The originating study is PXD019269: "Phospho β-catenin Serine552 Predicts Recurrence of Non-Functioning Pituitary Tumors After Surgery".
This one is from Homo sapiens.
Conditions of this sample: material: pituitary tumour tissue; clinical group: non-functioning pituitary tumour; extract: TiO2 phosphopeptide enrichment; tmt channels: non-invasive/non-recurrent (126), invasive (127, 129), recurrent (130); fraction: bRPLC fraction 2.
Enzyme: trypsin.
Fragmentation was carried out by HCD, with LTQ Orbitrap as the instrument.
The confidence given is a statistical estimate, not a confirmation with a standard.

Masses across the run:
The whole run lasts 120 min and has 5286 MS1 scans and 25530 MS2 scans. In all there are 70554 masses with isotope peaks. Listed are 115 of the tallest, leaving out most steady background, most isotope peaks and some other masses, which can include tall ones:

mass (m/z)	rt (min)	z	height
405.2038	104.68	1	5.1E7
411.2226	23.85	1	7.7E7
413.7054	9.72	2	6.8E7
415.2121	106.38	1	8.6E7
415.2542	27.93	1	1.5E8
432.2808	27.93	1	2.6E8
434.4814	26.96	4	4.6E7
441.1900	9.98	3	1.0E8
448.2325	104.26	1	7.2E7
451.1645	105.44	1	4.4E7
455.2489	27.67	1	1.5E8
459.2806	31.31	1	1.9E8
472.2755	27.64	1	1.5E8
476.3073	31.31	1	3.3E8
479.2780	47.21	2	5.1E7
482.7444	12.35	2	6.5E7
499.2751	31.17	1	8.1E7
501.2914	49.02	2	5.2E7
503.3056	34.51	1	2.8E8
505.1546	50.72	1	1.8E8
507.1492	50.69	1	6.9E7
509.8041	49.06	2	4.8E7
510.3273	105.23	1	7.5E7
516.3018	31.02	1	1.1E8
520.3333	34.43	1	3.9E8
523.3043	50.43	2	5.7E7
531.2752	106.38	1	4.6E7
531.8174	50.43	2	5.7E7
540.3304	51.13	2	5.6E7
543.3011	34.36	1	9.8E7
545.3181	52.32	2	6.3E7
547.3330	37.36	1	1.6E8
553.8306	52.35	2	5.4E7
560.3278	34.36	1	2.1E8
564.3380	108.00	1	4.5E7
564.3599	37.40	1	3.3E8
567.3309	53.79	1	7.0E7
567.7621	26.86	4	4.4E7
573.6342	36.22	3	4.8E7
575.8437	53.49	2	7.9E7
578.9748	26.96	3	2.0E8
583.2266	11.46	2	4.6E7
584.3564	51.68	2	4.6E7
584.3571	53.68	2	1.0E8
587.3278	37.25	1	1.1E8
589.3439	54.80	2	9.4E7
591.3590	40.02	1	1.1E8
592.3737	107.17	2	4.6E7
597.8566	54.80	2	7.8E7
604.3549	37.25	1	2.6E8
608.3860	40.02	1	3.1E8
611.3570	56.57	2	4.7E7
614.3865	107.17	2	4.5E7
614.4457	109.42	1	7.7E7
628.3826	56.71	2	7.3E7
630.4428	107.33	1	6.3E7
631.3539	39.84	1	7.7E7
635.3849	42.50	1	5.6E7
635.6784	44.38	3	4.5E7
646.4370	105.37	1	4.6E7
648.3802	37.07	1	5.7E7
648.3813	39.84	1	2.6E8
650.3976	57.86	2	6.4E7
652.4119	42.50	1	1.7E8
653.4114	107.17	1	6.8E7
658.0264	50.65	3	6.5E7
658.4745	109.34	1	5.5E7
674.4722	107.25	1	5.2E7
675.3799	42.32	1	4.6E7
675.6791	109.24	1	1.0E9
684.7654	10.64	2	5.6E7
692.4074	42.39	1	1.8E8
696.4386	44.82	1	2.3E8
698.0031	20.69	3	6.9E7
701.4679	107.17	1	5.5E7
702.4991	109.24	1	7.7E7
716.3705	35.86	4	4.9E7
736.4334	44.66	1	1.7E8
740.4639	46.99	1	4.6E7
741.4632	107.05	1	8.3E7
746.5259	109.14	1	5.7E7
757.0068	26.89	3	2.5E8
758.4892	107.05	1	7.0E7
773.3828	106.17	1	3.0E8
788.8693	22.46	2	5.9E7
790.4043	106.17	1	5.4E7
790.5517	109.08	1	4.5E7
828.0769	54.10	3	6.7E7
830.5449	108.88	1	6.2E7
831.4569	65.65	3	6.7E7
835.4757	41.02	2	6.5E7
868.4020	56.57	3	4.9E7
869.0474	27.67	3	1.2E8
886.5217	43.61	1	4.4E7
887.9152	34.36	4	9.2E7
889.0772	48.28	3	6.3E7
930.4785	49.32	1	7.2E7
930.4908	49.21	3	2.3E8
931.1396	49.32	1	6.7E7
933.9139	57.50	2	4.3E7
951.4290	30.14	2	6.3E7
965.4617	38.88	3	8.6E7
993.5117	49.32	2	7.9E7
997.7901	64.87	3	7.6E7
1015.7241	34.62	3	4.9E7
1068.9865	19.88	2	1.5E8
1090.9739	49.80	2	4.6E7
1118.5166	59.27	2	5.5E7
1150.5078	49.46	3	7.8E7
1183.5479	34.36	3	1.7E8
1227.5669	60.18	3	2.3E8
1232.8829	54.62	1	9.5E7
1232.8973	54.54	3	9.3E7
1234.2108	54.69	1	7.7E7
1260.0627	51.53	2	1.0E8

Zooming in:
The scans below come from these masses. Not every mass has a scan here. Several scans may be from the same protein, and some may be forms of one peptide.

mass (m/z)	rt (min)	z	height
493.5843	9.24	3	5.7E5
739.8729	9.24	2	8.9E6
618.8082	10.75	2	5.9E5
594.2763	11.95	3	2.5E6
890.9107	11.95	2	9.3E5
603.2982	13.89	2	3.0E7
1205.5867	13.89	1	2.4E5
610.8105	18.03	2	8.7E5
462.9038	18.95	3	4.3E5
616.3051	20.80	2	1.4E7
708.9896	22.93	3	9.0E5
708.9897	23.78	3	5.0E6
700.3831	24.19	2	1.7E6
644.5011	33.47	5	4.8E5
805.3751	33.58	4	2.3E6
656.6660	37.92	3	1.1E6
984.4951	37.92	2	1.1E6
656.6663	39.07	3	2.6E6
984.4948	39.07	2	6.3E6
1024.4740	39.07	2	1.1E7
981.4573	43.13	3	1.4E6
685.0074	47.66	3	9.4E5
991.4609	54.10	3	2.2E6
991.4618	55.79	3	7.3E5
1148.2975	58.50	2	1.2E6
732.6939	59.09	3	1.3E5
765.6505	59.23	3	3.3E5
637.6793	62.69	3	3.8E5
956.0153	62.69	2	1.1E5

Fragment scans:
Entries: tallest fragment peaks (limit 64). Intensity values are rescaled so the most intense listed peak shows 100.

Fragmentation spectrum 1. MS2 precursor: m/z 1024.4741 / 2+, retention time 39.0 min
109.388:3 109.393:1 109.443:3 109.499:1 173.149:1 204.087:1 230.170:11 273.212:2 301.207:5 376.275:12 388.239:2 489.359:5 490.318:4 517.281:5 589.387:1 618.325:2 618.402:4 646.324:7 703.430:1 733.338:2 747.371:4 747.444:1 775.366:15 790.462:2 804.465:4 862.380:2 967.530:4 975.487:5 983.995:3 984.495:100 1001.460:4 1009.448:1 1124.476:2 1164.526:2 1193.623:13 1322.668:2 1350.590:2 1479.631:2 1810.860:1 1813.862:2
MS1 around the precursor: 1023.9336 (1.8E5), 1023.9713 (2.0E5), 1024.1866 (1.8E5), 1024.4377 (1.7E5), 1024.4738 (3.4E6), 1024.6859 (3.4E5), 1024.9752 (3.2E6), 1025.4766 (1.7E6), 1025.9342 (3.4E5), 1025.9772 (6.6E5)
Best hit: [TMT6plex]-ASEEEPEY[Phospho]GEEIK[TMT6plex]
Assignment confidence: high, 99%
From: Secretogranin-1 (CHGB, P05060)
Annotated peaks: 376.275 y1 | 489.359 y2 | 618.402 y3 | 747.444 y4 | 804.465 y5 | 301.207 b1 | 388.239 b2 | 517.281 b3 | 646.324 b4 | 775.366 b5 | 1001.460 b7 | 273.212 a1 | 618.325 a4 | 747.371 a5 | 975.487 p-H3PO4++ | 230.170 whole tag

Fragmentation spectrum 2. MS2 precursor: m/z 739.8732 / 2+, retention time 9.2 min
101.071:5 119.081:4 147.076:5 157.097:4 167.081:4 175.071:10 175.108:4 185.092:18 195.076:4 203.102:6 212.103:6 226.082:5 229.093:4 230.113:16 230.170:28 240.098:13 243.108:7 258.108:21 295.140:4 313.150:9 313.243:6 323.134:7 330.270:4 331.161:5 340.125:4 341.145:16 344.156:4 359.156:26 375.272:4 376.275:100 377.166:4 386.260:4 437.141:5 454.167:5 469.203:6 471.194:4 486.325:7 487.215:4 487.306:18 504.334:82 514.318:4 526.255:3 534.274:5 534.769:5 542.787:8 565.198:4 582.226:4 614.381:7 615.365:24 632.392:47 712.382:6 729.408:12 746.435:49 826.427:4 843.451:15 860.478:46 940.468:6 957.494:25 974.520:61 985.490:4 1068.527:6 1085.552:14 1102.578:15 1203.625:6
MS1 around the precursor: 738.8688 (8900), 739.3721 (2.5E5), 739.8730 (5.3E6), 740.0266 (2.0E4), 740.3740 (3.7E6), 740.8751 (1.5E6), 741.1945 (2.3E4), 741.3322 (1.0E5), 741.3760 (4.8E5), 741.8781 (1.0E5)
Best hit: SSTTQNNNQQK[TMT6plex]
Assignment confidence: high, 99%
From: CCR4-NOT transcription complex subunit 2 (CNOT2, Q9NZN8)
Annotated peaks: 376.275 y1 | 504.334 y2 | 632.392 y3 | 746.435 y4 | 860.478 y5 | 974.520 y6 | 1102.578 y7 | 1203.625 y8 | 175.071 b2 | 377.166 b4 | 486.325 y2-H2O | 487.306 y2-NH3 | 614.381 y3-H2O | 615.365 y3-NH3 | 729.408 y4-NH3 | 843.451 y5-NH3 | 957.494 y6-NH3 | 1085.552 y7-NH3 | 258.108 b3-H2O | 359.156 b4-H2O | 487.215 b5-H2O | 147.076 a2 | 175.108 internal-TT-CO | 185.092 internal-TT-H2O | 203.102 internal-TT | 212.103 internal-TQ-H2O | 229.093 internal-NN | 230.113 internal-TQ | 243.108 internal-QN | 313.150 internal-TTQ-H2O | 331.161 internal-TTQ | 344.156 internal-TQN | 471.194 internal-QNNN | 101.071 Imm-Q | 230.170 whole tag

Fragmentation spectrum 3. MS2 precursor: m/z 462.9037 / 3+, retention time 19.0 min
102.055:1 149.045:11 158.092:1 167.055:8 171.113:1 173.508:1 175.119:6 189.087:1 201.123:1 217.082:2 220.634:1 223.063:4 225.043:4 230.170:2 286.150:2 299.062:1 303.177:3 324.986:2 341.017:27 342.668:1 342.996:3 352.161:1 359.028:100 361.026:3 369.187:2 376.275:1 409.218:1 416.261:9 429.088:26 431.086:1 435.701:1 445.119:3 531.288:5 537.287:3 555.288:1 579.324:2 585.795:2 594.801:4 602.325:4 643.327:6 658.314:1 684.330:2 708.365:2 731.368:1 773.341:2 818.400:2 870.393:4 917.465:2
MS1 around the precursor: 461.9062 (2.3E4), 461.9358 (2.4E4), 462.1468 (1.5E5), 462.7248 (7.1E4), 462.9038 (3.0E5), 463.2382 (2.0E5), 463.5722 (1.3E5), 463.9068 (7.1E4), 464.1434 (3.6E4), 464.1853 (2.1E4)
Best hit: TPDRVSEADIQR
Assignment confidence: high, 99%
From: Neuroendocrine protein 7B2 (SCG5, P05408)
Annotated peaks: 175.119 y1 | 303.177 y2 | 416.261 y3 | 531.288 y4 | 602.325 y5 | 731.368 y6 | 818.400 y7 | 917.465 y8 | 537.287 y9++ | 594.801 y10++ | 643.327 y11++ | 158.092 y1-NH3 | 286.150 y2-NH3 | 585.795 y10-H2O++ | 171.113 a2 | 102.055 Imm-E

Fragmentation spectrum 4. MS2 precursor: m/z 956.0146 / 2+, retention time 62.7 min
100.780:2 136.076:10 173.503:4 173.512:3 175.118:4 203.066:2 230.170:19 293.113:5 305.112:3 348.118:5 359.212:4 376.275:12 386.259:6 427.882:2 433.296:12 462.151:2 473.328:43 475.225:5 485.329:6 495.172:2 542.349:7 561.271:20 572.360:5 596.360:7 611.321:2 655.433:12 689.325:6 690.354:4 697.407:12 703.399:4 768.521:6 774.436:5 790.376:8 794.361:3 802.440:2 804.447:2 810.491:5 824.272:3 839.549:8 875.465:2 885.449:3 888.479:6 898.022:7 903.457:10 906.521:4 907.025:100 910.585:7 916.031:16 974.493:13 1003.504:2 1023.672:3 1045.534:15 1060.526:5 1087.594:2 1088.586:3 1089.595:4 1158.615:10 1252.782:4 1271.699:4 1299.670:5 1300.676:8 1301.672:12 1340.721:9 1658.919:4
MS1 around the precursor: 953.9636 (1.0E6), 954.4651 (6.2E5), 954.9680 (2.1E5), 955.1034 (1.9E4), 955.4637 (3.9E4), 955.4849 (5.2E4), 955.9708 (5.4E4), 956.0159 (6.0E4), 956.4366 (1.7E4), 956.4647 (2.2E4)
Best hit: [TMT6plex]-ESDQTLAALLS[Phospho]PK[TMT6plex]
Assignment confidence: high, 99%
From: Protein SON (SON, P18583)
Annotated peaks: 376.275 y1 | 473.328 y2 | 359.212 b1 | 561.271 b3 | 689.325 b4 | 790.376 b5 | 903.457 b6 | 974.493 b7 | 1045.534 b8 | 1158.615 b9 | 1271.699 b10 | 542.349 y3-H3PO4 | 655.433 y4-H3PO4 | 768.521 y5-H3PO4 | 839.549 y6-H3PO4 | 910.585 y7-H3PO4 | 1023.672 y8-H3PO4 | 1252.782 y10-H3PO4 | 885.449 b6-H2O | 1340.721 b11-H3PO4 | 875.465 a6 | 907.025 p-H3PO4++ | 203.066 internal-SD | 230.170 whole tag

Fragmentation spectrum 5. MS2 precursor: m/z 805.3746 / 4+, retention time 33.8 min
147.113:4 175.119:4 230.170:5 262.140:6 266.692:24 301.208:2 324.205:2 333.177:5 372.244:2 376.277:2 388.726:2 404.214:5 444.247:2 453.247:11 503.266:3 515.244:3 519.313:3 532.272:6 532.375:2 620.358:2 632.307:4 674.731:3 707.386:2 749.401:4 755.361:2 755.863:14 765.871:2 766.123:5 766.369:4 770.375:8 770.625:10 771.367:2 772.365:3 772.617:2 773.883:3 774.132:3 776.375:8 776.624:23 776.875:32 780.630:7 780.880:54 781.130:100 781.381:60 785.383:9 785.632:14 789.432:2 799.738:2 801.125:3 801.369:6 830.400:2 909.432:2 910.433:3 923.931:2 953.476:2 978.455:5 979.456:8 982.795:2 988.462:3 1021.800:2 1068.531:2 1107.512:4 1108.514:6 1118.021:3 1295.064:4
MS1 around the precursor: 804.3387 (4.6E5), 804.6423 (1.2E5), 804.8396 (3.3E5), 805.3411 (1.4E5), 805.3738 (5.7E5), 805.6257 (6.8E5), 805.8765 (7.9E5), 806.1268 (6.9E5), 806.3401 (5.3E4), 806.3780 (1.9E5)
Best hit: [TMT6plex]-GSEEYRAPRPQSEES[Phospho]WDEEDK[TMT6plex]R
Assignment confidence: low, 45%
Runners-up: [TMT6plex]-GSEEYRAPRPQS[Phospho]EESWDEEDK[TMT6plex]R [low, 45%]
Too few site-determining ions to place the modification firmly.
From: Secretogranin-1 (CHGB, P05060)
Annotated peaks under the best match: 175.119 y1 | 532.375 y2 | 266.692 y2++ | 324.205 y3++ | 388.726 y4++ | 453.247 y5++ | 503.266 b3 | 632.307 b4 | 444.247 y5-H2O++ | 1108.514 b17-H3PO4++ | 1295.064 b20-H3PO4++ | 780.880 p-H3PO4++++ | 801.125 p-NH3++++ | 230.170 whole tag | 781.130 p-H3PO4++++ M+1 | 781.381 p-H3PO4++++ M+2 | 801.369 p-NH3++++ M+1

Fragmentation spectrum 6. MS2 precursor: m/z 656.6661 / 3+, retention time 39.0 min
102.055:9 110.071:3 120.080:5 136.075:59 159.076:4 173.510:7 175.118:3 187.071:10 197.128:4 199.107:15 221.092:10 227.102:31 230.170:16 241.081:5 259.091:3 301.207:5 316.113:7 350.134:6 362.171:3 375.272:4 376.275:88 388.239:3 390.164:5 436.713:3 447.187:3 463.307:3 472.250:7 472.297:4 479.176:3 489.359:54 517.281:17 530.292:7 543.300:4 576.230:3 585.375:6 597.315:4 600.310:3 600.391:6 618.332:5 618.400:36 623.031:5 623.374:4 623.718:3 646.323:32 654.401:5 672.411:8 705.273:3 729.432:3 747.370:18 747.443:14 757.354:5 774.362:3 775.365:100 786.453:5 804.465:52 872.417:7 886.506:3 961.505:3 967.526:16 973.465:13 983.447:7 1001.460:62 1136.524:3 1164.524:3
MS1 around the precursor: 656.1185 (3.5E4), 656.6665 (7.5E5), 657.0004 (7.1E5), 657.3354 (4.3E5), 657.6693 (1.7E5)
Relative to scan 1, the neutral mass is about 79.96 Da lighter. Recurring here: that scan's b4, b5, b7, y1, y2, y3, y4 and y5.
Best hit: [TMT6plex]-ASEEEPEYGEEIK[TMT6plex]
Assignment confidence: high, 99%
From: Secretogranin-1 (CHGB, P05060)
Annotated peaks: 376.275 y1 | 489.359 y2 | 618.400 y3 | 747.443 y4 | 804.465 y5 | 967.526 y6 | 597.315 y8++ | 301.207 b1 | 388.239 b2 | 517.281 b3 | 646.323 b4 | 775.365 b5 | 872.417 b6 | 1001.460 b7 | 1164.524 b8 | 600.391 y3-H2O | 729.432 y4-H2O | 786.453 y5-H2O | 757.354 b5-H2O | 983.447 b7-H2O | 618.332 a4 | 747.370 a5 | 973.465 a7 | 1136.524 a8 | 159.076 internal-GE-CO | 187.071 internal-GE | 199.107 internal-EP-CO | 221.092 internal-YG | 227.102 internal-EP | 241.081 internal-EE-H2O | 259.091 internal-EE | 316.113 internal-GEE | 350.134 internal-EYG | 390.164 internal-PEY | 447.187 internal-PEYG | 479.176 internal-EYGE | 576.230 internal-PEYGE | 705.273 internal-PEYGEE | 102.055 Imm-E | 136.075 Imm-Y | 230.170 whole tag

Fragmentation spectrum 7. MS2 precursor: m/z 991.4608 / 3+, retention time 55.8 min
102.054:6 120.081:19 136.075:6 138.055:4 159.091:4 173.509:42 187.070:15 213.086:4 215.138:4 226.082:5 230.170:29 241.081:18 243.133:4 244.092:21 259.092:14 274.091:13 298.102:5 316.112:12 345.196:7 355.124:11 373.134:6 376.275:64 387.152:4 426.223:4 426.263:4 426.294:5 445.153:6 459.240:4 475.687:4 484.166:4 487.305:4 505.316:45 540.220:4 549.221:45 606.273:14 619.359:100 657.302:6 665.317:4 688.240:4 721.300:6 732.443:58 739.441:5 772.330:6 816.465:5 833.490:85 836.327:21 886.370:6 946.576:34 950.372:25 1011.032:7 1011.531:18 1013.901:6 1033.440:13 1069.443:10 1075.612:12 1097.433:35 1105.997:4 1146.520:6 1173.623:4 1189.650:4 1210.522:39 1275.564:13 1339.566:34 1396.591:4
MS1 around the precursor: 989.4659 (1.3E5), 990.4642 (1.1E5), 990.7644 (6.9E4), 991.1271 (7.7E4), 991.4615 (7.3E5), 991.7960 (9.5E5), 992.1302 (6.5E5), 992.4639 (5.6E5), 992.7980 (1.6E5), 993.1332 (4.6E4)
Best hit: [TMT6plex]-DNM[Oxidation]N[Deamidated]DNFLEGEEENELTLNEK[TMT6plex]
Assignment confidence: high, 99%
From: Secretogranin-1 (CHGB, P05060)
Annotated peaks: 376.275 y1 | 505.316 y2 | 619.359 y3 | 732.443 y4 | 833.490 y5 | 946.576 y6 | 1075.612 y7 | 1189.650 y8 | 345.196 b1 | 459.240 b2 | 606.273 b3 | 721.300 b4 | 836.327 b5 | 950.372 b6 | 1097.433 b7 | 1210.522 b8 | 1339.566 b9 | 1396.591 b10 | 487.305 y2-H2O | 816.465 y5-NH3 | 657.302 b4-CH4SO | 772.330 b5-CH4SO | 886.370 b6-CH4SO | 1033.440 b7-CH4SO | 1146.520 b8-CH4SO | 1275.564 b9-CH4SO | 1069.443 a7 | 187.070 internal-EG | 215.138 internal-LT | 226.082 internal-EN-H2O | 241.081 internal-EE-H2O | 243.133 internal-LE | 244.092 internal-EN | 259.092 internal-EE | 298.102 internal-EGE-H2O | 316.112 internal-EGE | 355.124 internal-EEN-H2O | 373.134 internal-EEN | 445.153 internal-EGEE | 102.054 Imm-E | 120.081 Imm-F | 230.170 whole tag

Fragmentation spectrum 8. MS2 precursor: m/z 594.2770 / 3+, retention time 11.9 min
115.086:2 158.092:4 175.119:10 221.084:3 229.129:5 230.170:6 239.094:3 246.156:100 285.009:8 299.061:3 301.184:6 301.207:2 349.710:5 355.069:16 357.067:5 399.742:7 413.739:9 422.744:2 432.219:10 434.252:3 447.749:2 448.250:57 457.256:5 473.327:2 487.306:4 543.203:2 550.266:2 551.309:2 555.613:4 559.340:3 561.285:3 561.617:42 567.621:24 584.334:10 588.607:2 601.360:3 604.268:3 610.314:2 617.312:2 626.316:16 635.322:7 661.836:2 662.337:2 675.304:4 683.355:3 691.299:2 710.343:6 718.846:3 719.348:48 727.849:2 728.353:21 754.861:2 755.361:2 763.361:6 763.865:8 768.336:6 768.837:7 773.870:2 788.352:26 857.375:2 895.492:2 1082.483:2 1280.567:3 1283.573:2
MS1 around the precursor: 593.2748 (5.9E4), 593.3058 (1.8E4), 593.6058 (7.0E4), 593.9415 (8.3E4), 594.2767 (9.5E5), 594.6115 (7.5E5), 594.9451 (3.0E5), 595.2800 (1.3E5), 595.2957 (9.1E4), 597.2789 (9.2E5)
Best hit: [TMT6plex]-AGSRPQS[Phospho]PSGDADAR
Assignment confidence: high, 99%
From: Kelch repeat and BTB domain-containing protein 11 (KBTBD11, O94819)
Annotated peaks: 175.119 y1 | 246.156 y2 | 432.219 y4 | 604.268 y6 | 691.299 y7 | 788.352 y8 | 301.207 b1 | 601.360 b4 | 301.184 b4++ | 349.710 b5++ | 413.739 b6++ | 675.304 b11++ | 768.336 b13++ | 158.092 y1-NH3 | 229.129 y2-NH3 | 857.375 y9-H3PO4 | 1082.483 y11-H3PO4 | 584.334 b4-NH3 | 895.492 b7-H3PO4 | 448.250 b7-H3PO4++ | 626.316 b11-H3PO4++ | 661.836 b12-H3PO4++ | 719.348 b13-H3PO4++ | 754.861 b14-H3PO4++ | 561.617 p-H3PO4+++ | 588.607 p-NH3+++ | 543.203 internal-PSGDAD | 230.170 whole tag | 662.337 b12-H3PO4++ M+1 | 755.361 b14-H3PO4++ M+1 | 768.837 b13++ M+1

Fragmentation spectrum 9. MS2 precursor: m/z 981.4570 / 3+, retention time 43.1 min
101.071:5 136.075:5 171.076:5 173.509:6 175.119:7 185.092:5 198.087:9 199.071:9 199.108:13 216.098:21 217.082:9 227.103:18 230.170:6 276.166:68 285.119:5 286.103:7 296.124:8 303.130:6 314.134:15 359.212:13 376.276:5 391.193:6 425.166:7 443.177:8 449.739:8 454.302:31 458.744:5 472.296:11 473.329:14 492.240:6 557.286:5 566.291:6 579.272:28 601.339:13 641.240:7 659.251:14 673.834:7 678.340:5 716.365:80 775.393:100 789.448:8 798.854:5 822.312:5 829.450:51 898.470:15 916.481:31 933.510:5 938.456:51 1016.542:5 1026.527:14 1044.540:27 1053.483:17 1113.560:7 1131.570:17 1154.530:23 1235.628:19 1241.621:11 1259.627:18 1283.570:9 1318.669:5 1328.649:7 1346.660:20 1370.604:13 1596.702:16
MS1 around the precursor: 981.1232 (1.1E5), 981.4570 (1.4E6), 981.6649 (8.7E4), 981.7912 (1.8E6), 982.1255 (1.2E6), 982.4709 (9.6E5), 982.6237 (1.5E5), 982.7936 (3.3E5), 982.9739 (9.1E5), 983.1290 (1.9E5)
Best hit: [TMT6plex]-EIEDLSQSQSPESETDYPVSTDTR
Assignment confidence: high, 99%
From: Neurobeachin (NBEA, Q8NFP9)
Annotated peaks: 175.119 y1 | 276.166 y2 | 391.193 y3 | 492.240 y4 | 579.272 y5 | 678.340 y6 | 775.393 y7 | 938.456 y8 | 1053.483 y9 | 1154.530 y10 | 1283.570 y11 | 1370.604 y12 | 1596.702 y14 | 798.854 y14++ | 359.212 b1 | 472.296 b2 | 601.339 b3 | 716.365 b4 | 829.450 b5 | 916.481 b6 | 1044.540 b7 | 1131.570 b8 | 1259.627 b9 | 1346.660 b10 | 898.470 b6-H2O | 1026.527 b7-H2O | 1113.560 b8-H2O | 1241.621 b9-H2O | 1328.649 b10-H2O | 1016.542 a7 | 1318.669 a10 | 185.092 internal-SP | 198.087 internal-SQ-H2O | 199.071 internal-ES-H2O | 199.108 internal-PE-CO | 216.098 internal-SQ | 217.082 internal-ES | 227.103 internal-PE | 285.119 internal-SQS-H2O | 296.124 internal-SPE-H2O | 303.130 internal-SQS | 314.134 internal-SPE | 443.177 internal-PESE | 659.251 internal-PESETD | 101.071 Imm-Q | 136.075 Imm-Y | 230.170 whole tag

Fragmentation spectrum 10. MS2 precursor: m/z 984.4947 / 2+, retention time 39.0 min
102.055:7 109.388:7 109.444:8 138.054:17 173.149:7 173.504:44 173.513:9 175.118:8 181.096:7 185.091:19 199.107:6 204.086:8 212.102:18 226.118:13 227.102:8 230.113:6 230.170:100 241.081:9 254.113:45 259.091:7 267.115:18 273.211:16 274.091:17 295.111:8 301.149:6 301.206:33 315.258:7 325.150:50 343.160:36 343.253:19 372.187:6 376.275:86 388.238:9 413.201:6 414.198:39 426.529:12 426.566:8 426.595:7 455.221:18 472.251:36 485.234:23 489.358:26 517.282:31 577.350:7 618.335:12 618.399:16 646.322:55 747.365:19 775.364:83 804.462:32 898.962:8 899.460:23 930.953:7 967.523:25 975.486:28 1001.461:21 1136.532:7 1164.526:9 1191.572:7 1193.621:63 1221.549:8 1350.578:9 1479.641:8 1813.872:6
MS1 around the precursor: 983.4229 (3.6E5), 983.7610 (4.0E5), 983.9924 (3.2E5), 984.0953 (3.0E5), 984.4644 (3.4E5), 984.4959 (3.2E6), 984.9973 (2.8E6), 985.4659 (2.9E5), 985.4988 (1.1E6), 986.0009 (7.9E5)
The same neutral mass as scan 6, at another charge and at about the same time. Recurring here: that scan's b5, b7, b8, y1, y2, y3, y5 and y6.
Best hit: [TMT6plex]-ASEEEPEYGEEIK[TMT6plex]
Assignment confidence: high, 99%
From: Secretogranin-1 (CHGB, P05060)
Annotated peaks: 376.275 y1 | 489.358 y2 | 618.399 y3 | 804.462 y5 | 967.523 y6 | 1193.621 y8 | 301.206 b1 | 388.238 b2 | 517.282 b3 | 646.322 b4 | 775.364 b5 | 1001.461 b7 | 1164.526 b8 | 1221.549 b9 | 1350.578 b10 | 1479.641 b11 | 273.211 a1 | 747.365 a5 | 1136.532 a8 | 975.486 p-H2O++ | 199.107 internal-EP-CO | 227.102 internal-EP | 241.081 internal-EE-H2O | 259.091 internal-EE | 102.055 Imm-E | 230.170 whole tag

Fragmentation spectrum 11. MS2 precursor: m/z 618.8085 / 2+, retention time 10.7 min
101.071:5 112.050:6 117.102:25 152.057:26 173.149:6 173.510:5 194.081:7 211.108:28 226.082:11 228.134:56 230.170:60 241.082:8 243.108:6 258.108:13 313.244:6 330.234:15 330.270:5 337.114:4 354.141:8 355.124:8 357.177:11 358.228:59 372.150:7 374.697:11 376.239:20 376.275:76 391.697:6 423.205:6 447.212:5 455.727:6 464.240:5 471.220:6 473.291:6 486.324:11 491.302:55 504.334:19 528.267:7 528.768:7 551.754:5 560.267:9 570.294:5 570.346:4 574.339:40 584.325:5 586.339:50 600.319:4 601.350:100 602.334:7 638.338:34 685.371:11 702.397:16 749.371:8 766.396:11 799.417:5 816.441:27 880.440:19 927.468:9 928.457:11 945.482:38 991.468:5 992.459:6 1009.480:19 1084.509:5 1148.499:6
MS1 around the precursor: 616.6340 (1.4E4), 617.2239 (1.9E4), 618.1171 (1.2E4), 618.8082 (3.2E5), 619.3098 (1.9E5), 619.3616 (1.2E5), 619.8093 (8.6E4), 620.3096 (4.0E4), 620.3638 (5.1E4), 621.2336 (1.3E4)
Best hit: VQENQM[Oxidation]DK[TMT6plex]
Assignment confidence: high, 99%
From: Secretogranin-1 (CHGB, P05060)
Annotated peaks: 376.275 y1 | 491.302 y2 | 638.338 y3 | 766.396 y4 | 880.440 y5 | 1009.480 y6 | 228.134 b2 | 357.177 b3 | 471.220 b4 | 473.291 y2-H2O | 574.339 y3-CH4SO | 702.397 y4-CH4SO | 749.371 y4-NH3 | 374.697 y4-H2O++ | 816.441 y5-CH4SO | 945.482 y6-CH4SO | 991.468 y6-H2O | 992.459 y6-NH3 | 560.267 y7-H2O++ | 211.108 b2-NH3 | 354.141 internal-QEN-H2O | 372.150 internal-QEN | 101.071 Imm-Q | 230.170 whole tag

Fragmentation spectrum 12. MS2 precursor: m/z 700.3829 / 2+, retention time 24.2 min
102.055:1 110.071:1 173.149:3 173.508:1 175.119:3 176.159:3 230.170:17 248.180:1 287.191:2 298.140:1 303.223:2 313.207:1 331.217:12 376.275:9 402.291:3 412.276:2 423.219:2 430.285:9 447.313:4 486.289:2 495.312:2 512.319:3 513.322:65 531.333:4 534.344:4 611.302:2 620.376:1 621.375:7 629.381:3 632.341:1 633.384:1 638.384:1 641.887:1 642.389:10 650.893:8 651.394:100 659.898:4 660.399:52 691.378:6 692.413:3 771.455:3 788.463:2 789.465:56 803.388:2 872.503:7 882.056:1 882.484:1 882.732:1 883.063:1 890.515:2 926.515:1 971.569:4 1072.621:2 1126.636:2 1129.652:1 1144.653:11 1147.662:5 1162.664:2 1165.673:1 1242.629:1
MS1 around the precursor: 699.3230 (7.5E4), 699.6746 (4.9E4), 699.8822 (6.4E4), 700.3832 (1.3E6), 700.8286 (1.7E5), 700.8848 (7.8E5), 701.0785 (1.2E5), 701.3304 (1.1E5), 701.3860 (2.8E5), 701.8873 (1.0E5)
Best hit: [TMT6plex]-TVT[Phospho]PASSAK[TMT6plex]
Assignment confidence: high, 99%
From: Dihydropyrimidinase-related protein 2 (DPYSL2, Q16555)
Annotated peaks: 376.275 y1 | 447.313 y2 | 534.344 y3 | 621.375 y4 | 692.413 y5 | 789.465 y6 | 331.217 b1 | 430.285 b2 | 611.302 b3 | 771.455 y6-H2O | 872.503 y7-H3PO4 | 971.569 y8-H3PO4 | 486.289 y8-H3PO4++ | 412.276 b2-H2O | 513.322 b3-H3PO4 | 926.515 b8-H3PO4 | 303.223 a1 | 402.291 a2 | 651.394 p-H3PO4++ | 691.378 p-H2O++ | 230.170 whole tag

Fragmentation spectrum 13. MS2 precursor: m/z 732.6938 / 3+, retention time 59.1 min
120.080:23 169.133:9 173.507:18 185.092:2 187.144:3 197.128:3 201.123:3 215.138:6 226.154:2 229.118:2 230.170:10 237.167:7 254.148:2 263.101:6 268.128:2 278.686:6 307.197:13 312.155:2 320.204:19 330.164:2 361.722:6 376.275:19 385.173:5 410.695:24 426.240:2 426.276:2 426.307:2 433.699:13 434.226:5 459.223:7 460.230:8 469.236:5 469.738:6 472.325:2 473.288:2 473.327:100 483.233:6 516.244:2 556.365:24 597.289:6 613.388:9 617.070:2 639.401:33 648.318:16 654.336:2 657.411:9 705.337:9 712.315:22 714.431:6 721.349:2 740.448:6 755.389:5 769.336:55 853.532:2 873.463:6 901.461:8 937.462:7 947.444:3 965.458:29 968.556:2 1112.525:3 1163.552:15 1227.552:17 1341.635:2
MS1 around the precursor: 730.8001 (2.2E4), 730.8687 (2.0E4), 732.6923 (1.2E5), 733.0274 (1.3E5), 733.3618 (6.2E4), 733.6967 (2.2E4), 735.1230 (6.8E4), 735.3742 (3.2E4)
Best hit: [TMT6plex]-GM[Oxidation]YDGPVFDLTTT[Phospho]PK[TMT6plex]
Assignment confidence: high, 99%
From: Dihydropyrimidinase-related protein 3 (DPYSL3, Q14195)
Annotated peaks: 376.275 y1 | 473.327 y2 | 237.167 y2++ | 654.336 y3 | 755.389 y4 | 434.226 b2 | 597.289 b3 | 712.315 b4 | 769.336 b5 | 965.458 b7 | 1112.525 b8 | 1227.552 b9 | 556.365 y3-H3PO4 | 278.686 y3-H3PO4++ | 657.411 y4-H3PO4 | 648.318 b4-CH4SO | 705.337 b5-CH4SO | 901.461 b7-CH4SO | 947.444 b7-H2O | 1163.552 b9-CH4SO | 937.462 a7 | 169.133 internal-PV-CO | 187.144 internal-LT-CO | 197.128 internal-PV | 201.123 internal-DL-CO | 215.138 internal-LT | 229.118 internal-DL | 254.148 internal-GPV | 263.101 internal-FD | 312.155 internal-DLT-H2O | 330.164 internal-DLT | 459.223 internal-PVFD | 120.080 Imm-F | 230.170 whole tag

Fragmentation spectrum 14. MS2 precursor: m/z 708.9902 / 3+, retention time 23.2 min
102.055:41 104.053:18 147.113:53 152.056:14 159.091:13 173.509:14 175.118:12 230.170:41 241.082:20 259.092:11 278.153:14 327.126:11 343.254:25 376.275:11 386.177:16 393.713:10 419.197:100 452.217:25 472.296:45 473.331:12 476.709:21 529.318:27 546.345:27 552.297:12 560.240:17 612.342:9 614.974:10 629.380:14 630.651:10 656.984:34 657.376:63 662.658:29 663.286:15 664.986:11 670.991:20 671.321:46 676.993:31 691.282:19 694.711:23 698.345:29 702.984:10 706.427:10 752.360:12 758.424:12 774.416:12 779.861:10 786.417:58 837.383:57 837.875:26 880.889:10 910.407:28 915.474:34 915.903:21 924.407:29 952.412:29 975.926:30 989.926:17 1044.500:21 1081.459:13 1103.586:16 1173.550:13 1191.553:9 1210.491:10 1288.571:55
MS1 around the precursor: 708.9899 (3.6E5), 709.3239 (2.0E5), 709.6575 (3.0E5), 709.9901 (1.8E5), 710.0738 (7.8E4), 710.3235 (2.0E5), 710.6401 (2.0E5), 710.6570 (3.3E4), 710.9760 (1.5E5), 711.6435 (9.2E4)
Best hit: [TMT6plex]-EQVAEETS[Phospho]GDS[Phospho]K[TMT6plex]AR
Assignment confidence: low, 60%
Runners-up: [TMT6plex]-EQVAEET[Phospho]SGDS[Phospho]K[TMT6plex]AR [very low, 15%]; [TMT6plex]-EQVAEET[Phospho]S[Phospho]GDSK[TMT6plex]AR [very low, 10%]
Too few site-determining ions to place the modification firmly.
From: Replication factor C subunit 1 (RFC1, P35251)
Annotated peaks under the best match: 175.118 y1 | 657.376 b4 | 786.417 b5 | 975.926 b13++ | 629.380 a4 | 758.424 a5 | 702.984 p-H2O+++ | 102.055 Imm-E | 230.170 whole tag

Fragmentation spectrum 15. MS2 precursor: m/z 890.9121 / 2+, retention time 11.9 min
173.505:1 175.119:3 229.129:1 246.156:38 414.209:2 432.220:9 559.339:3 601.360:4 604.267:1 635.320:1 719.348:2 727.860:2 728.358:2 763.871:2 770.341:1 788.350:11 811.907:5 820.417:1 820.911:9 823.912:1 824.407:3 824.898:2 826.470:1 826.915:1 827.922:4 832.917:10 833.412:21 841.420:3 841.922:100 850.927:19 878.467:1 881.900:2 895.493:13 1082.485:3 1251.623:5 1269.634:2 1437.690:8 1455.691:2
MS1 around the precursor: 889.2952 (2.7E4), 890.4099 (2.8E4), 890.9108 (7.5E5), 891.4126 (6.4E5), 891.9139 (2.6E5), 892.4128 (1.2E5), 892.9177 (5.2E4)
Same neutral mass as scan 8, at another charge and at about the same time. The peaks in common include scan 8's b4, y1, y2, y4, y6 and y8.
Best hit: [TMT6plex]-AGSRPQS[Phospho]PSGDADAR
Assignment confidence: high, 99%
From: Kelch repeat and BTB domain-containing protein 11 (KBTBD11, O94819)
Annotated peaks: 175.119 y1 | 246.156 y2 | 432.220 y4 | 604.267 y6 | 788.350 y8 | 601.360 b4 | 826.470 b6 | 229.129 y2-NH3 | 414.209 y4-H2O | 770.341 y8-H2O | 1082.485 y11-H3PO4 | 895.493 b7-H3PO4 | 1251.623 b11-H3PO4 | 1437.690 b13-H3PO4 | 719.348 b13-H3PO4++ | 841.922 p-H3PO4++ | 881.900 p-H2O++

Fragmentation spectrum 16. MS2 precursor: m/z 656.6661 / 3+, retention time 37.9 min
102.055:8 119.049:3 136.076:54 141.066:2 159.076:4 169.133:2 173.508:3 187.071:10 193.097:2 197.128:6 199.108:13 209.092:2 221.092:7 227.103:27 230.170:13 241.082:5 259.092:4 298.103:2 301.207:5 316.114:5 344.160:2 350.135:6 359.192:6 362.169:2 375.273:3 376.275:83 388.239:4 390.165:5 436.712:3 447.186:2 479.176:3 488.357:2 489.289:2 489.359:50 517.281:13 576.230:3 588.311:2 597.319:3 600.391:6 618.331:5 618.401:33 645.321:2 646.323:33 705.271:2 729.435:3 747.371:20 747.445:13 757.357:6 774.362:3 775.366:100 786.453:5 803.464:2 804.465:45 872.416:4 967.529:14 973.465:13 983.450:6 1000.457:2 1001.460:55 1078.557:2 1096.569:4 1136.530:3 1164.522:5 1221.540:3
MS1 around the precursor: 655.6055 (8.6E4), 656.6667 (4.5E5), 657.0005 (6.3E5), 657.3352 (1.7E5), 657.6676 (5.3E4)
Same precursor as scan 6. The peaks in common include scan 6's b8, y1, y2, y3, y4, y5, y6 and y8++.
Best hit: [TMT6plex]-ASEEEPEYGEEIK[TMT6plex]
Assignment confidence: high, 99%
From: Secretogranin-1 (CHGB, P05060)
Annotated peaks: 376.275 y1 | 489.359 y2 | 618.401 y3 | 747.445 y4 | 804.465 y5 | 967.529 y6 | 1096.569 y7 | 597.319 y8++ | 301.207 b1 | 388.239 b2 | 517.281 b3 | 646.323 b4 | 775.366 b5 | 872.416 b6 | 1001.460 b7 | 1164.522 b8 | 1221.540 b9 | 600.391 y3-H2O | 729.435 y4-H2O | 786.453 y5-H2O | 1078.557 y7-H2O | 588.311 y8-H2O++ | 757.357 b5-H2O | 983.450 b7-H2O | 489.289 a3 | 618.331 a4 | 747.371 a5 | 973.465 a7 | 1136.530 a8 | 159.076 internal-GE-CO | 187.071 internal-GE | 193.097 internal-YG-CO | 199.108 internal-EP-CO | 209.092 internal-EP-H2O | 221.092 internal-YG | 227.103 internal-EP | 241.082 internal-EE-H2O | 259.092 internal-EE | 298.103 internal-GEE-H2O | 316.114 internal-GEE | 350.135 internal-EYG | 390.165 internal-PEY | 447.186 internal-PEYG | 479.176 internal-EYGE | 576.230 internal-PEYGE | 705.271 internal-PEYGEE | 102.055 Imm-E | 136.076 Imm-Y | 230.170 whole tag

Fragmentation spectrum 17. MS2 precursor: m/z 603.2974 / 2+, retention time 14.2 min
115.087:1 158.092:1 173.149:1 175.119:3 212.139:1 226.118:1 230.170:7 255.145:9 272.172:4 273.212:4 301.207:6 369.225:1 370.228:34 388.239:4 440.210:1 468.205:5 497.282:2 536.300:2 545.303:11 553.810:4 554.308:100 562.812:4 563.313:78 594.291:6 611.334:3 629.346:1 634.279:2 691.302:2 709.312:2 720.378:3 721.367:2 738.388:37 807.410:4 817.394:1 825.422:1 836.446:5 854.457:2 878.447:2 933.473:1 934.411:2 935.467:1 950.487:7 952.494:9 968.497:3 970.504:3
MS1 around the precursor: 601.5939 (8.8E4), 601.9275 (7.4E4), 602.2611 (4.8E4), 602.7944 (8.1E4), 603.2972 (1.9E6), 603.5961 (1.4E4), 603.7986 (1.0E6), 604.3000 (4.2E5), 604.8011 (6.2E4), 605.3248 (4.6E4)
Best hit: [TMT6plex]-AS[Phospho]PSGPQPR
Assignment confidence: high, 99%
From: Transforming growth factor-beta receptor type 3-like protein (TGFBR3L, H3BV60)
Annotated peaks: 175.119 y1 | 272.172 y2 | 497.282 y4 | 554.308 y5 | 738.388 y7 | 301.207 b1 | 468.205 b2 | 709.312 b5 | 158.092 y1-NH3 | 255.145 y2-NH3 | 720.378 y7-H2O | 721.367 y7-NH3 | 807.410 y8-H3PO4 | 370.228 b2-H3PO4 | 634.279 b4-H2O | 611.334 b5-H3PO4 | 691.302 b5-H2O | 836.446 b7-H3PO4 | 273.212 a1 | 440.210 a2 | 594.291 p-H2O++ | 226.118 internal-PQ | 230.170 whole tag

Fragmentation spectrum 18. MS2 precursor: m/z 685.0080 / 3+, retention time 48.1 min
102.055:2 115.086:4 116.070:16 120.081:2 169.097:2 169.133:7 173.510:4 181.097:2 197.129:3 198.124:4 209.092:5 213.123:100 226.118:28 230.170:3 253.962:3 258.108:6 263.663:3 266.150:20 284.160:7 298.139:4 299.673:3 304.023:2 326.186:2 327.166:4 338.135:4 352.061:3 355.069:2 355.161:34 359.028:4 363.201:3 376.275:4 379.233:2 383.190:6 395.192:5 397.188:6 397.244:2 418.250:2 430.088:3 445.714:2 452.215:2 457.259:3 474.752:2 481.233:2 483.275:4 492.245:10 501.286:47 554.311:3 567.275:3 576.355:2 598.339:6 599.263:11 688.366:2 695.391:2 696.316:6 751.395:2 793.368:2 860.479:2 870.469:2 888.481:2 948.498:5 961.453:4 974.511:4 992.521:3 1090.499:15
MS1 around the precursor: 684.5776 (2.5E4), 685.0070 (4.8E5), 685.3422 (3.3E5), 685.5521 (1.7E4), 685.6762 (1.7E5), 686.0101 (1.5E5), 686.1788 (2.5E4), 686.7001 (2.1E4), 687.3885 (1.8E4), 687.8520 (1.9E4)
Best hit: [TMT6plex]-STT[Phospho]PPPAEPVSLPQEPP
Assignment confidence: high, 98%
From: Ras GTPase-activating protein-binding protein 2 (G3BP2, Q9UN86)
Annotated peaks: 116.070 y1 | 213.123 y2 | 567.275 y5 | 418.250 b2 | 599.263 b3 | 696.316 b4 | 793.368 b5 | 961.453 b7 | 1090.499 b8 | 452.215 y4-H2O | 501.286 b3-H3PO4 | 598.339 b4-H3PO4 | 695.391 b5-H3PO4 | 992.521 b8-H3PO4 | 169.097 internal-PA | 169.133 internal-PV-CO | 197.129 internal-PV | 198.124 internal-PQ-CO | 226.118 internal-PQ | 258.108 internal-QE | 266.150 internal-PPA | 284.160 internal-PVS | 298.139 internal-PAE | 355.161 internal-PQE | 363.201 internal-PPPA | 395.192 internal-PPAE | 397.244 internal-PVSL | 492.245 internal-PPPAE | 102.055 Imm-E | 230.170 whole tag

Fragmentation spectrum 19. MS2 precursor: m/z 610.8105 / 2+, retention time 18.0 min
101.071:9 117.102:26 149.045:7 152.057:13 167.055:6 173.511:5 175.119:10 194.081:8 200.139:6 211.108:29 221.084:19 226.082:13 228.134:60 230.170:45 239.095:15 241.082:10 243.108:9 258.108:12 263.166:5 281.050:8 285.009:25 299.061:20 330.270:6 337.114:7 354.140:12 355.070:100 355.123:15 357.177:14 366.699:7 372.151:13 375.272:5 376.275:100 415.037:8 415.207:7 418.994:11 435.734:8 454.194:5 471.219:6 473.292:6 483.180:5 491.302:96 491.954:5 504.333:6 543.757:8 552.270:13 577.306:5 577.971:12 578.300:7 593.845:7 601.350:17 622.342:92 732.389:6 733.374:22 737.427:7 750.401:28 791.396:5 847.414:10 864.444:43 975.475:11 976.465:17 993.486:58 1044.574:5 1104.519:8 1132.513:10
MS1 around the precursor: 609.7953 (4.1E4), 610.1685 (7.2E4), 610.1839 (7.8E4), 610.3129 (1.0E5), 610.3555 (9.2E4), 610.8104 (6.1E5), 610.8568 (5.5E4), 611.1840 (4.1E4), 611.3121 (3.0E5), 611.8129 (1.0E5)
Relative to scan 11, the neutral mass is about 16.00 Da lighter. Recurring here: scan 11's b2, b3, b4, y1 and y2. Shifted by that mass: scan 11's y3 to 622.342, y4 to 750.401, y5 to 864.444, y6 to 993.486.
Best hit: VQENQMDK[TMT6plex]
Assignment confidence: high, 99%
From: Secretogranin-1 (CHGB, P05060)
Annotated peaks: 376.275 y1 | 491.302 y2 | 622.342 y3 | 750.401 y4 | 864.444 y5 | 993.486 y6 | 228.134 b2 | 357.177 b3 | 471.219 b4 | 473.292 y2-H2O | 732.389 y4-H2O | 733.374 y4-NH3 | 366.699 y4-H2O++ | 847.414 y5-NH3 | 975.475 y6-H2O | 976.465 y6-NH3 | 1104.519 y7-NH3 | 552.270 y7-H2O++ | 211.108 b2-NH3 | 454.194 b4-NH3 | 200.139 a2 | 243.108 internal-NQ | 258.108 internal-QE | 354.140 internal-QEN-H2O | 372.151 internal-QEN | 101.071 Imm-Q | 230.170 whole tag

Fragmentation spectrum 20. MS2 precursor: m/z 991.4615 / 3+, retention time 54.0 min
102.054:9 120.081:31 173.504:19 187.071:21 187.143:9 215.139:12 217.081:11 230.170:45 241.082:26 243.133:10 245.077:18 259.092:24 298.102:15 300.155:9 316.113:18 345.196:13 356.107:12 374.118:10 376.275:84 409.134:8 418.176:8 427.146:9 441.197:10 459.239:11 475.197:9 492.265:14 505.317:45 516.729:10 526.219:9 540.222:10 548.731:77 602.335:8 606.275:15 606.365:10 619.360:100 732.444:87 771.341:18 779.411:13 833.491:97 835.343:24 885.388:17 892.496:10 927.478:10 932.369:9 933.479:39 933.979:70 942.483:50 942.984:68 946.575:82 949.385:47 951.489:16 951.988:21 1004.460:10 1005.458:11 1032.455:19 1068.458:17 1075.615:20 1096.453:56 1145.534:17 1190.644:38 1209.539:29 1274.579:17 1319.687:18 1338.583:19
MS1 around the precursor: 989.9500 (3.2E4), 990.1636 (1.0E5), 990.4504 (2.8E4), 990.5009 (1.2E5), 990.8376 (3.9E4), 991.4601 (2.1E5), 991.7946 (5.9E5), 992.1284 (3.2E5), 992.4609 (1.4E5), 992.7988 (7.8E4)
Same precursor as scan 7, but 2 min earlier. A modification may sit on another residue here, which would move the fragments between the two sites. Recurring here: scan 7's b3, y1, y2, y3, y4, y5, y6 and y7.
Best hit: [TMT6plex]-DNM[Oxidation]NDNFLEGEEEN[Deamidated]ELTLNEK[TMT6plex]
Assignment confidence: high, 99%
From: Secretogranin-1 (CHGB, P05060)
Annotated peaks: 376.275 y1 | 505.317 y2 | 619.360 y3 | 732.444 y4 | 833.491 y5 | 946.575 y6 | 1075.615 y7 | 1190.644 y8 | 1319.687 y9 | 345.196 b1 | 459.239 b2 | 606.275 b3 | 835.343 b5 | 949.385 b6 | 1096.453 b7 | 1209.539 b8 | 1338.583 b9 | 602.335 y3-NH3 | 771.341 b5-CH4SO | 885.388 b6-CH4SO | 1032.455 b7-CH4SO | 1145.534 b8-CH4SO | 1274.579 b9-CH4SO | 1068.458 a7 | 187.071 internal-EG | 187.143 internal-LT-CO | 215.139 internal-LT | 217.081 internal-EN[Deamidated]-CO | 241.082 internal-EE-H2O | 243.133 internal-LE | 245.077 internal-EN[Deamidated] | 259.092 internal-EE | 298.102 internal-EGE-H2O | 300.155 internal-LEG | 316.113 internal-EGE | 356.107 internal-EEN[Deamidated]-H2O | 374.118 internal-EEN[Deamidated] | 102.054 Imm-E | 120.081 Imm-F | 230.170 whole tag

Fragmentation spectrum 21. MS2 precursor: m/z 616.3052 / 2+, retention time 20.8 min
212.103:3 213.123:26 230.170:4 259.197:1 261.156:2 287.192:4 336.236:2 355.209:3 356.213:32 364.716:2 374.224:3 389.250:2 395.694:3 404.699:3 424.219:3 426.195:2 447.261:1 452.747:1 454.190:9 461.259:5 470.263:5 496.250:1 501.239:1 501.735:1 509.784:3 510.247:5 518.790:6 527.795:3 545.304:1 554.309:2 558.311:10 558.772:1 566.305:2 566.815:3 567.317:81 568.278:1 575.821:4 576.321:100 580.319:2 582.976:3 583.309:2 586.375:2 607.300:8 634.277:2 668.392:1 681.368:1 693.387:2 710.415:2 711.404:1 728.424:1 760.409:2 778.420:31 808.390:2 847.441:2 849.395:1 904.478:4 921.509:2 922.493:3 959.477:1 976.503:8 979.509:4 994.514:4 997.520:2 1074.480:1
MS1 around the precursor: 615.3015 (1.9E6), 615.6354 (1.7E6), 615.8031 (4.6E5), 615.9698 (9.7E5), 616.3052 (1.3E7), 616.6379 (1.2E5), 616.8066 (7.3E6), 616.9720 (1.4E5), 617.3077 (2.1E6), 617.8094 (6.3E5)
Best hit: [TMT6plex]-GS[Phospho]PTRPNPP
Assignment confidence: high, 99%
From: Dihydropyrimidinase-related protein 3 (DPYSL3, Q14195)
Annotated peaks: 213.123 y2 | 424.219 y4 | 580.319 y5 | 681.368 y6 | 778.420 y7 | 287.192 b1 | 454.190 b2 | 808.390 b5 | 404.699 b5++ | 510.247 b7++ | 558.772 b8++ | 760.409 y7-H2O | 847.441 y8-H3PO4 | 356.213 b2-H3PO4 | 554.309 b4-H3PO4 | 634.277 b4-H2O | 710.415 b5-H3PO4 | 395.694 b5-H2O++ | 921.509 b7-H3PO4 | 461.259 b7-H3PO4++ | 501.239 b7-H2O++ | 501.735 b7-NH3++ | 509.784 b8-H3PO4++ | 259.197 a1 | 426.195 a2 | 567.317 p-H3PO4++ | 607.300 p-H2O++ | 212.103 internal-PN | 355.209 internal-PTR | 566.305 internal-PTRPN | 230.170 whole tag

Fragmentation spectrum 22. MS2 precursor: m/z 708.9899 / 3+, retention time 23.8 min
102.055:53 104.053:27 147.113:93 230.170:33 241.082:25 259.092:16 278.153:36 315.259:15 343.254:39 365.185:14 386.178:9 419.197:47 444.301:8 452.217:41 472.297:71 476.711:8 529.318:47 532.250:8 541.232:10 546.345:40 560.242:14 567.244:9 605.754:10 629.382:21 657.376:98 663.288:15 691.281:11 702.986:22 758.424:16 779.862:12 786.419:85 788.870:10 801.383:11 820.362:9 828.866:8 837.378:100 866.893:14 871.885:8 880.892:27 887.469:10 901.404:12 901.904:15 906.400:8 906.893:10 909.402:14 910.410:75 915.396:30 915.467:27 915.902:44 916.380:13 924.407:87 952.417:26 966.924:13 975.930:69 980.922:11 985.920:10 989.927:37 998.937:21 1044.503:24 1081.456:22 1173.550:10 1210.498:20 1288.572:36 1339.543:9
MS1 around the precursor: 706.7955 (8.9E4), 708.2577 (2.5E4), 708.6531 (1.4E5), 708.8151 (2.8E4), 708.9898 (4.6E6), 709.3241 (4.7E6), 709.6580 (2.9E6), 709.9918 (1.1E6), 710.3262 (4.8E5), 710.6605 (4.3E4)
Best hit: [TMT6plex]-EQVAEETS[Phospho]GDS[Phospho]K[TMT6plex]AR
Assignment confidence: low, 60%
Runners-up: [TMT6plex]-EQVAEET[Phospho]SGDS[Phospho]K[TMT6plex]AR [very low, 10%]; [TMT6plex]-EQVAEET[Phospho]S[Phospho]GDSK[TMT6plex]AR [very low, 5%]
Too few site-determining ions to place the modification firmly.
From: Replication factor C subunit 1 (RFC1, P35251), if the peptide is right
Annotated peaks under the best match: 1210.498 y8 | 605.754 y8++ | 1339.543 y9 | 657.376 b4 | 786.419 b5 | 915.467 b6 | 975.930 b13++ | 966.924 b13-H2O++ | 629.382 a4 | 758.424 a5 | 887.469 a6 | 702.986 p-H2O+++ | 102.055 Imm-E | 230.170 whole tag

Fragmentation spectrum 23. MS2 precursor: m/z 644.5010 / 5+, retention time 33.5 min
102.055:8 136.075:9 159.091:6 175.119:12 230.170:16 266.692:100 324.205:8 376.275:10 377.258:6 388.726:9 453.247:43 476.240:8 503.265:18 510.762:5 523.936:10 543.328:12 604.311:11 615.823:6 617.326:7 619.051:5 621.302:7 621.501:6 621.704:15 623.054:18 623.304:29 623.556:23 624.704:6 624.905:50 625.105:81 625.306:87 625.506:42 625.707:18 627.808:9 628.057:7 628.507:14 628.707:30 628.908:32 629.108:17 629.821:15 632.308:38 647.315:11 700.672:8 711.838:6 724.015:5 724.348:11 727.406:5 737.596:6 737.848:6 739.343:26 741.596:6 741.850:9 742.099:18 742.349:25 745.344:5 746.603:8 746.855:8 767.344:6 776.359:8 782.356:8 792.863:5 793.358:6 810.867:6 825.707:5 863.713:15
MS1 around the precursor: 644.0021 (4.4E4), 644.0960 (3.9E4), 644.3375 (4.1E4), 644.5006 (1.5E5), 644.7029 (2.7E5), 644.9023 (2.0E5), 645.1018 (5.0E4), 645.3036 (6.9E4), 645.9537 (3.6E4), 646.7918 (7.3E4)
Best hit: [TMT6plex]-GSEEYRAPRPQS[Phospho]EESWDEEDK[TMT6plex]R
Assignment confidence: fairly high, 95%
From: Secretogranin-1 (CHGB, P05060)
Annotated peaks: 175.119 y1 | 266.692 y2++ | 324.205 y3++ | 388.726 y4++ | 453.247 y5++ | 510.762 y6++ | 647.315 y8++ | 711.838 y9++ | 776.359 y10++ | 503.265 b3 | 632.308 b4 | 476.240 b6++ | 810.867 y11-H3PO4++ | 629.821 b9-NH3++ | 604.311 a4 | 624.905 p-H3PO4^5 | 102.055 Imm-E | 136.075 Imm-Y | 159.091 Imm-W | 230.170 whole tag | 625.105 p-H3PO4^5 M+1 | 625.306 p-H3PO4^5 M+2 | 625.506 p-H3PO4^5 M+3

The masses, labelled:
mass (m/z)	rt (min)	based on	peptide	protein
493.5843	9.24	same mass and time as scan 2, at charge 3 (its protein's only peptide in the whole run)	SSTTQNNNQQK[TMT6plex]	CNOT2 (rests on one peptide)
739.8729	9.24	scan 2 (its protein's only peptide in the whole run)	SSTTQNNNQQK[TMT6plex]	CNOT2 (rests on one peptide)
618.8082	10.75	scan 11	VQENQM[Oxidation]DK[TMT6plex]	CHGB
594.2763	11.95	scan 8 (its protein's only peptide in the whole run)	[TMT6plex]-AGSRPQS[Phospho]PSGDADAR	KBTBD11 (rests on one peptide)
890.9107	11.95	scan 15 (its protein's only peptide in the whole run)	[TMT6plex]-AGSRPQS[Phospho]PSGDADAR	KBTBD11 (rests on one peptide)
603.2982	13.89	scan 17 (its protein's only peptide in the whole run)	[TMT6plex]-AS[Phospho]PSGPQPR	TGFBR3L (rests on one peptide)
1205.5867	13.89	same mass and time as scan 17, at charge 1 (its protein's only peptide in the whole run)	[TMT6plex]-AS[Phospho]PSGPQPR	TGFBR3L (rests on one peptide)
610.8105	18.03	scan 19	VQENQMDK[TMT6plex]	CHGB
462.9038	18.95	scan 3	TPDRVSEADIQR	SCG5
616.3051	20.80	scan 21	[TMT6plex]-GS[Phospho]PTRPNPP	DPYSL3
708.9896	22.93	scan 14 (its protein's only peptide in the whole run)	[TMT6plex]-EQVAEETS[Phospho]GDS[Phospho]K[TMT6plex]AR (site uncertain)	RFC1 (rests on one peptide)
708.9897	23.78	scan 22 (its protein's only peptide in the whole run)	[TMT6plex]-EQVAEETS[Phospho]GDS[Phospho]K[TMT6plex]AR (uncertain)	RFC1, if the peptide is right (rests on one peptide)
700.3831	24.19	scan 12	[TMT6plex]-TVT[Phospho]PASSAK[TMT6plex]	DPYSL2
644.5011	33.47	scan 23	[TMT6plex]-GSEEYRAPRPQS[Phospho]EESWDEEDK[TMT6plex]R	CHGB
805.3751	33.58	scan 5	[TMT6plex]-GSEEYRAPRPQSEES[Phospho]WDEEDK[TMT6plex]R (site uncertain)	CHGB
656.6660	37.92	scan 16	[TMT6plex]-ASEEEPEYGEEIK[TMT6plex]	CHGB
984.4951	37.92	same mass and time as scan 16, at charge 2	[TMT6plex]-ASEEEPEYGEEIK[TMT6plex]	CHGB
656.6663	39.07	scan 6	[TMT6plex]-ASEEEPEYGEEIK[TMT6plex]	CHGB
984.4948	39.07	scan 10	[TMT6plex]-ASEEEPEYGEEIK[TMT6plex]	CHGB
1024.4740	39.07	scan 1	[TMT6plex]-ASEEEPEY[Phospho]GEEIK[TMT6plex]	CHGB
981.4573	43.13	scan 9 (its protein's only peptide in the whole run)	[TMT6plex]-EIEDLSQSQSPESETDYPVSTDTR	NBEA (rests on one peptide)
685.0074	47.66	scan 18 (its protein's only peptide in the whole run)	[TMT6plex]-STT[Phospho]PPPAEPVSLPQEPP	G3BP2 (rests on one peptide)
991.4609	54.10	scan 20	[TMT6plex]-DNM[Oxidation]NDNFLEGEEEN[Deamidated]ELTLNEK[TMT6plex]	CHGB
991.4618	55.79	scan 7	[TMT6plex]-DNM[Oxidation]N[Deamidated]DNFLEGEEENELTLNEK[TMT6plex]	CHGB
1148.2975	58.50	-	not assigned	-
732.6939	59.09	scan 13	[TMT6plex]-GM[Oxidation]YDGPVFDLTTT[Phospho]PK[TMT6plex]	DPYSL3
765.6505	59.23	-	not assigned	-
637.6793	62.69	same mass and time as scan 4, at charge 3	[TMT6plex]-ESDQTLAALLS[Phospho]PK[TMT6plex]	SON
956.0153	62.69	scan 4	[TMT6plex]-ESDQTLAALLS[Phospho]PK[TMT6plex]	SON

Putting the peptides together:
- Scans 1, 5, 6, 7, 10, 11, 16, 19, 20 and 23: 4 peptides of Secretogranin-1 (CHGB, P05060). These scans cover residues 334-346, 366-387, 448-455 and 540-560 of its 677 residues.
- Scans 13 and 21: 2 peptides of Dihydropyrimidinase-related protein 3 (DPYSL3, Q14195). These scans cover residues 497-511 and 521-529 of its 570 residues.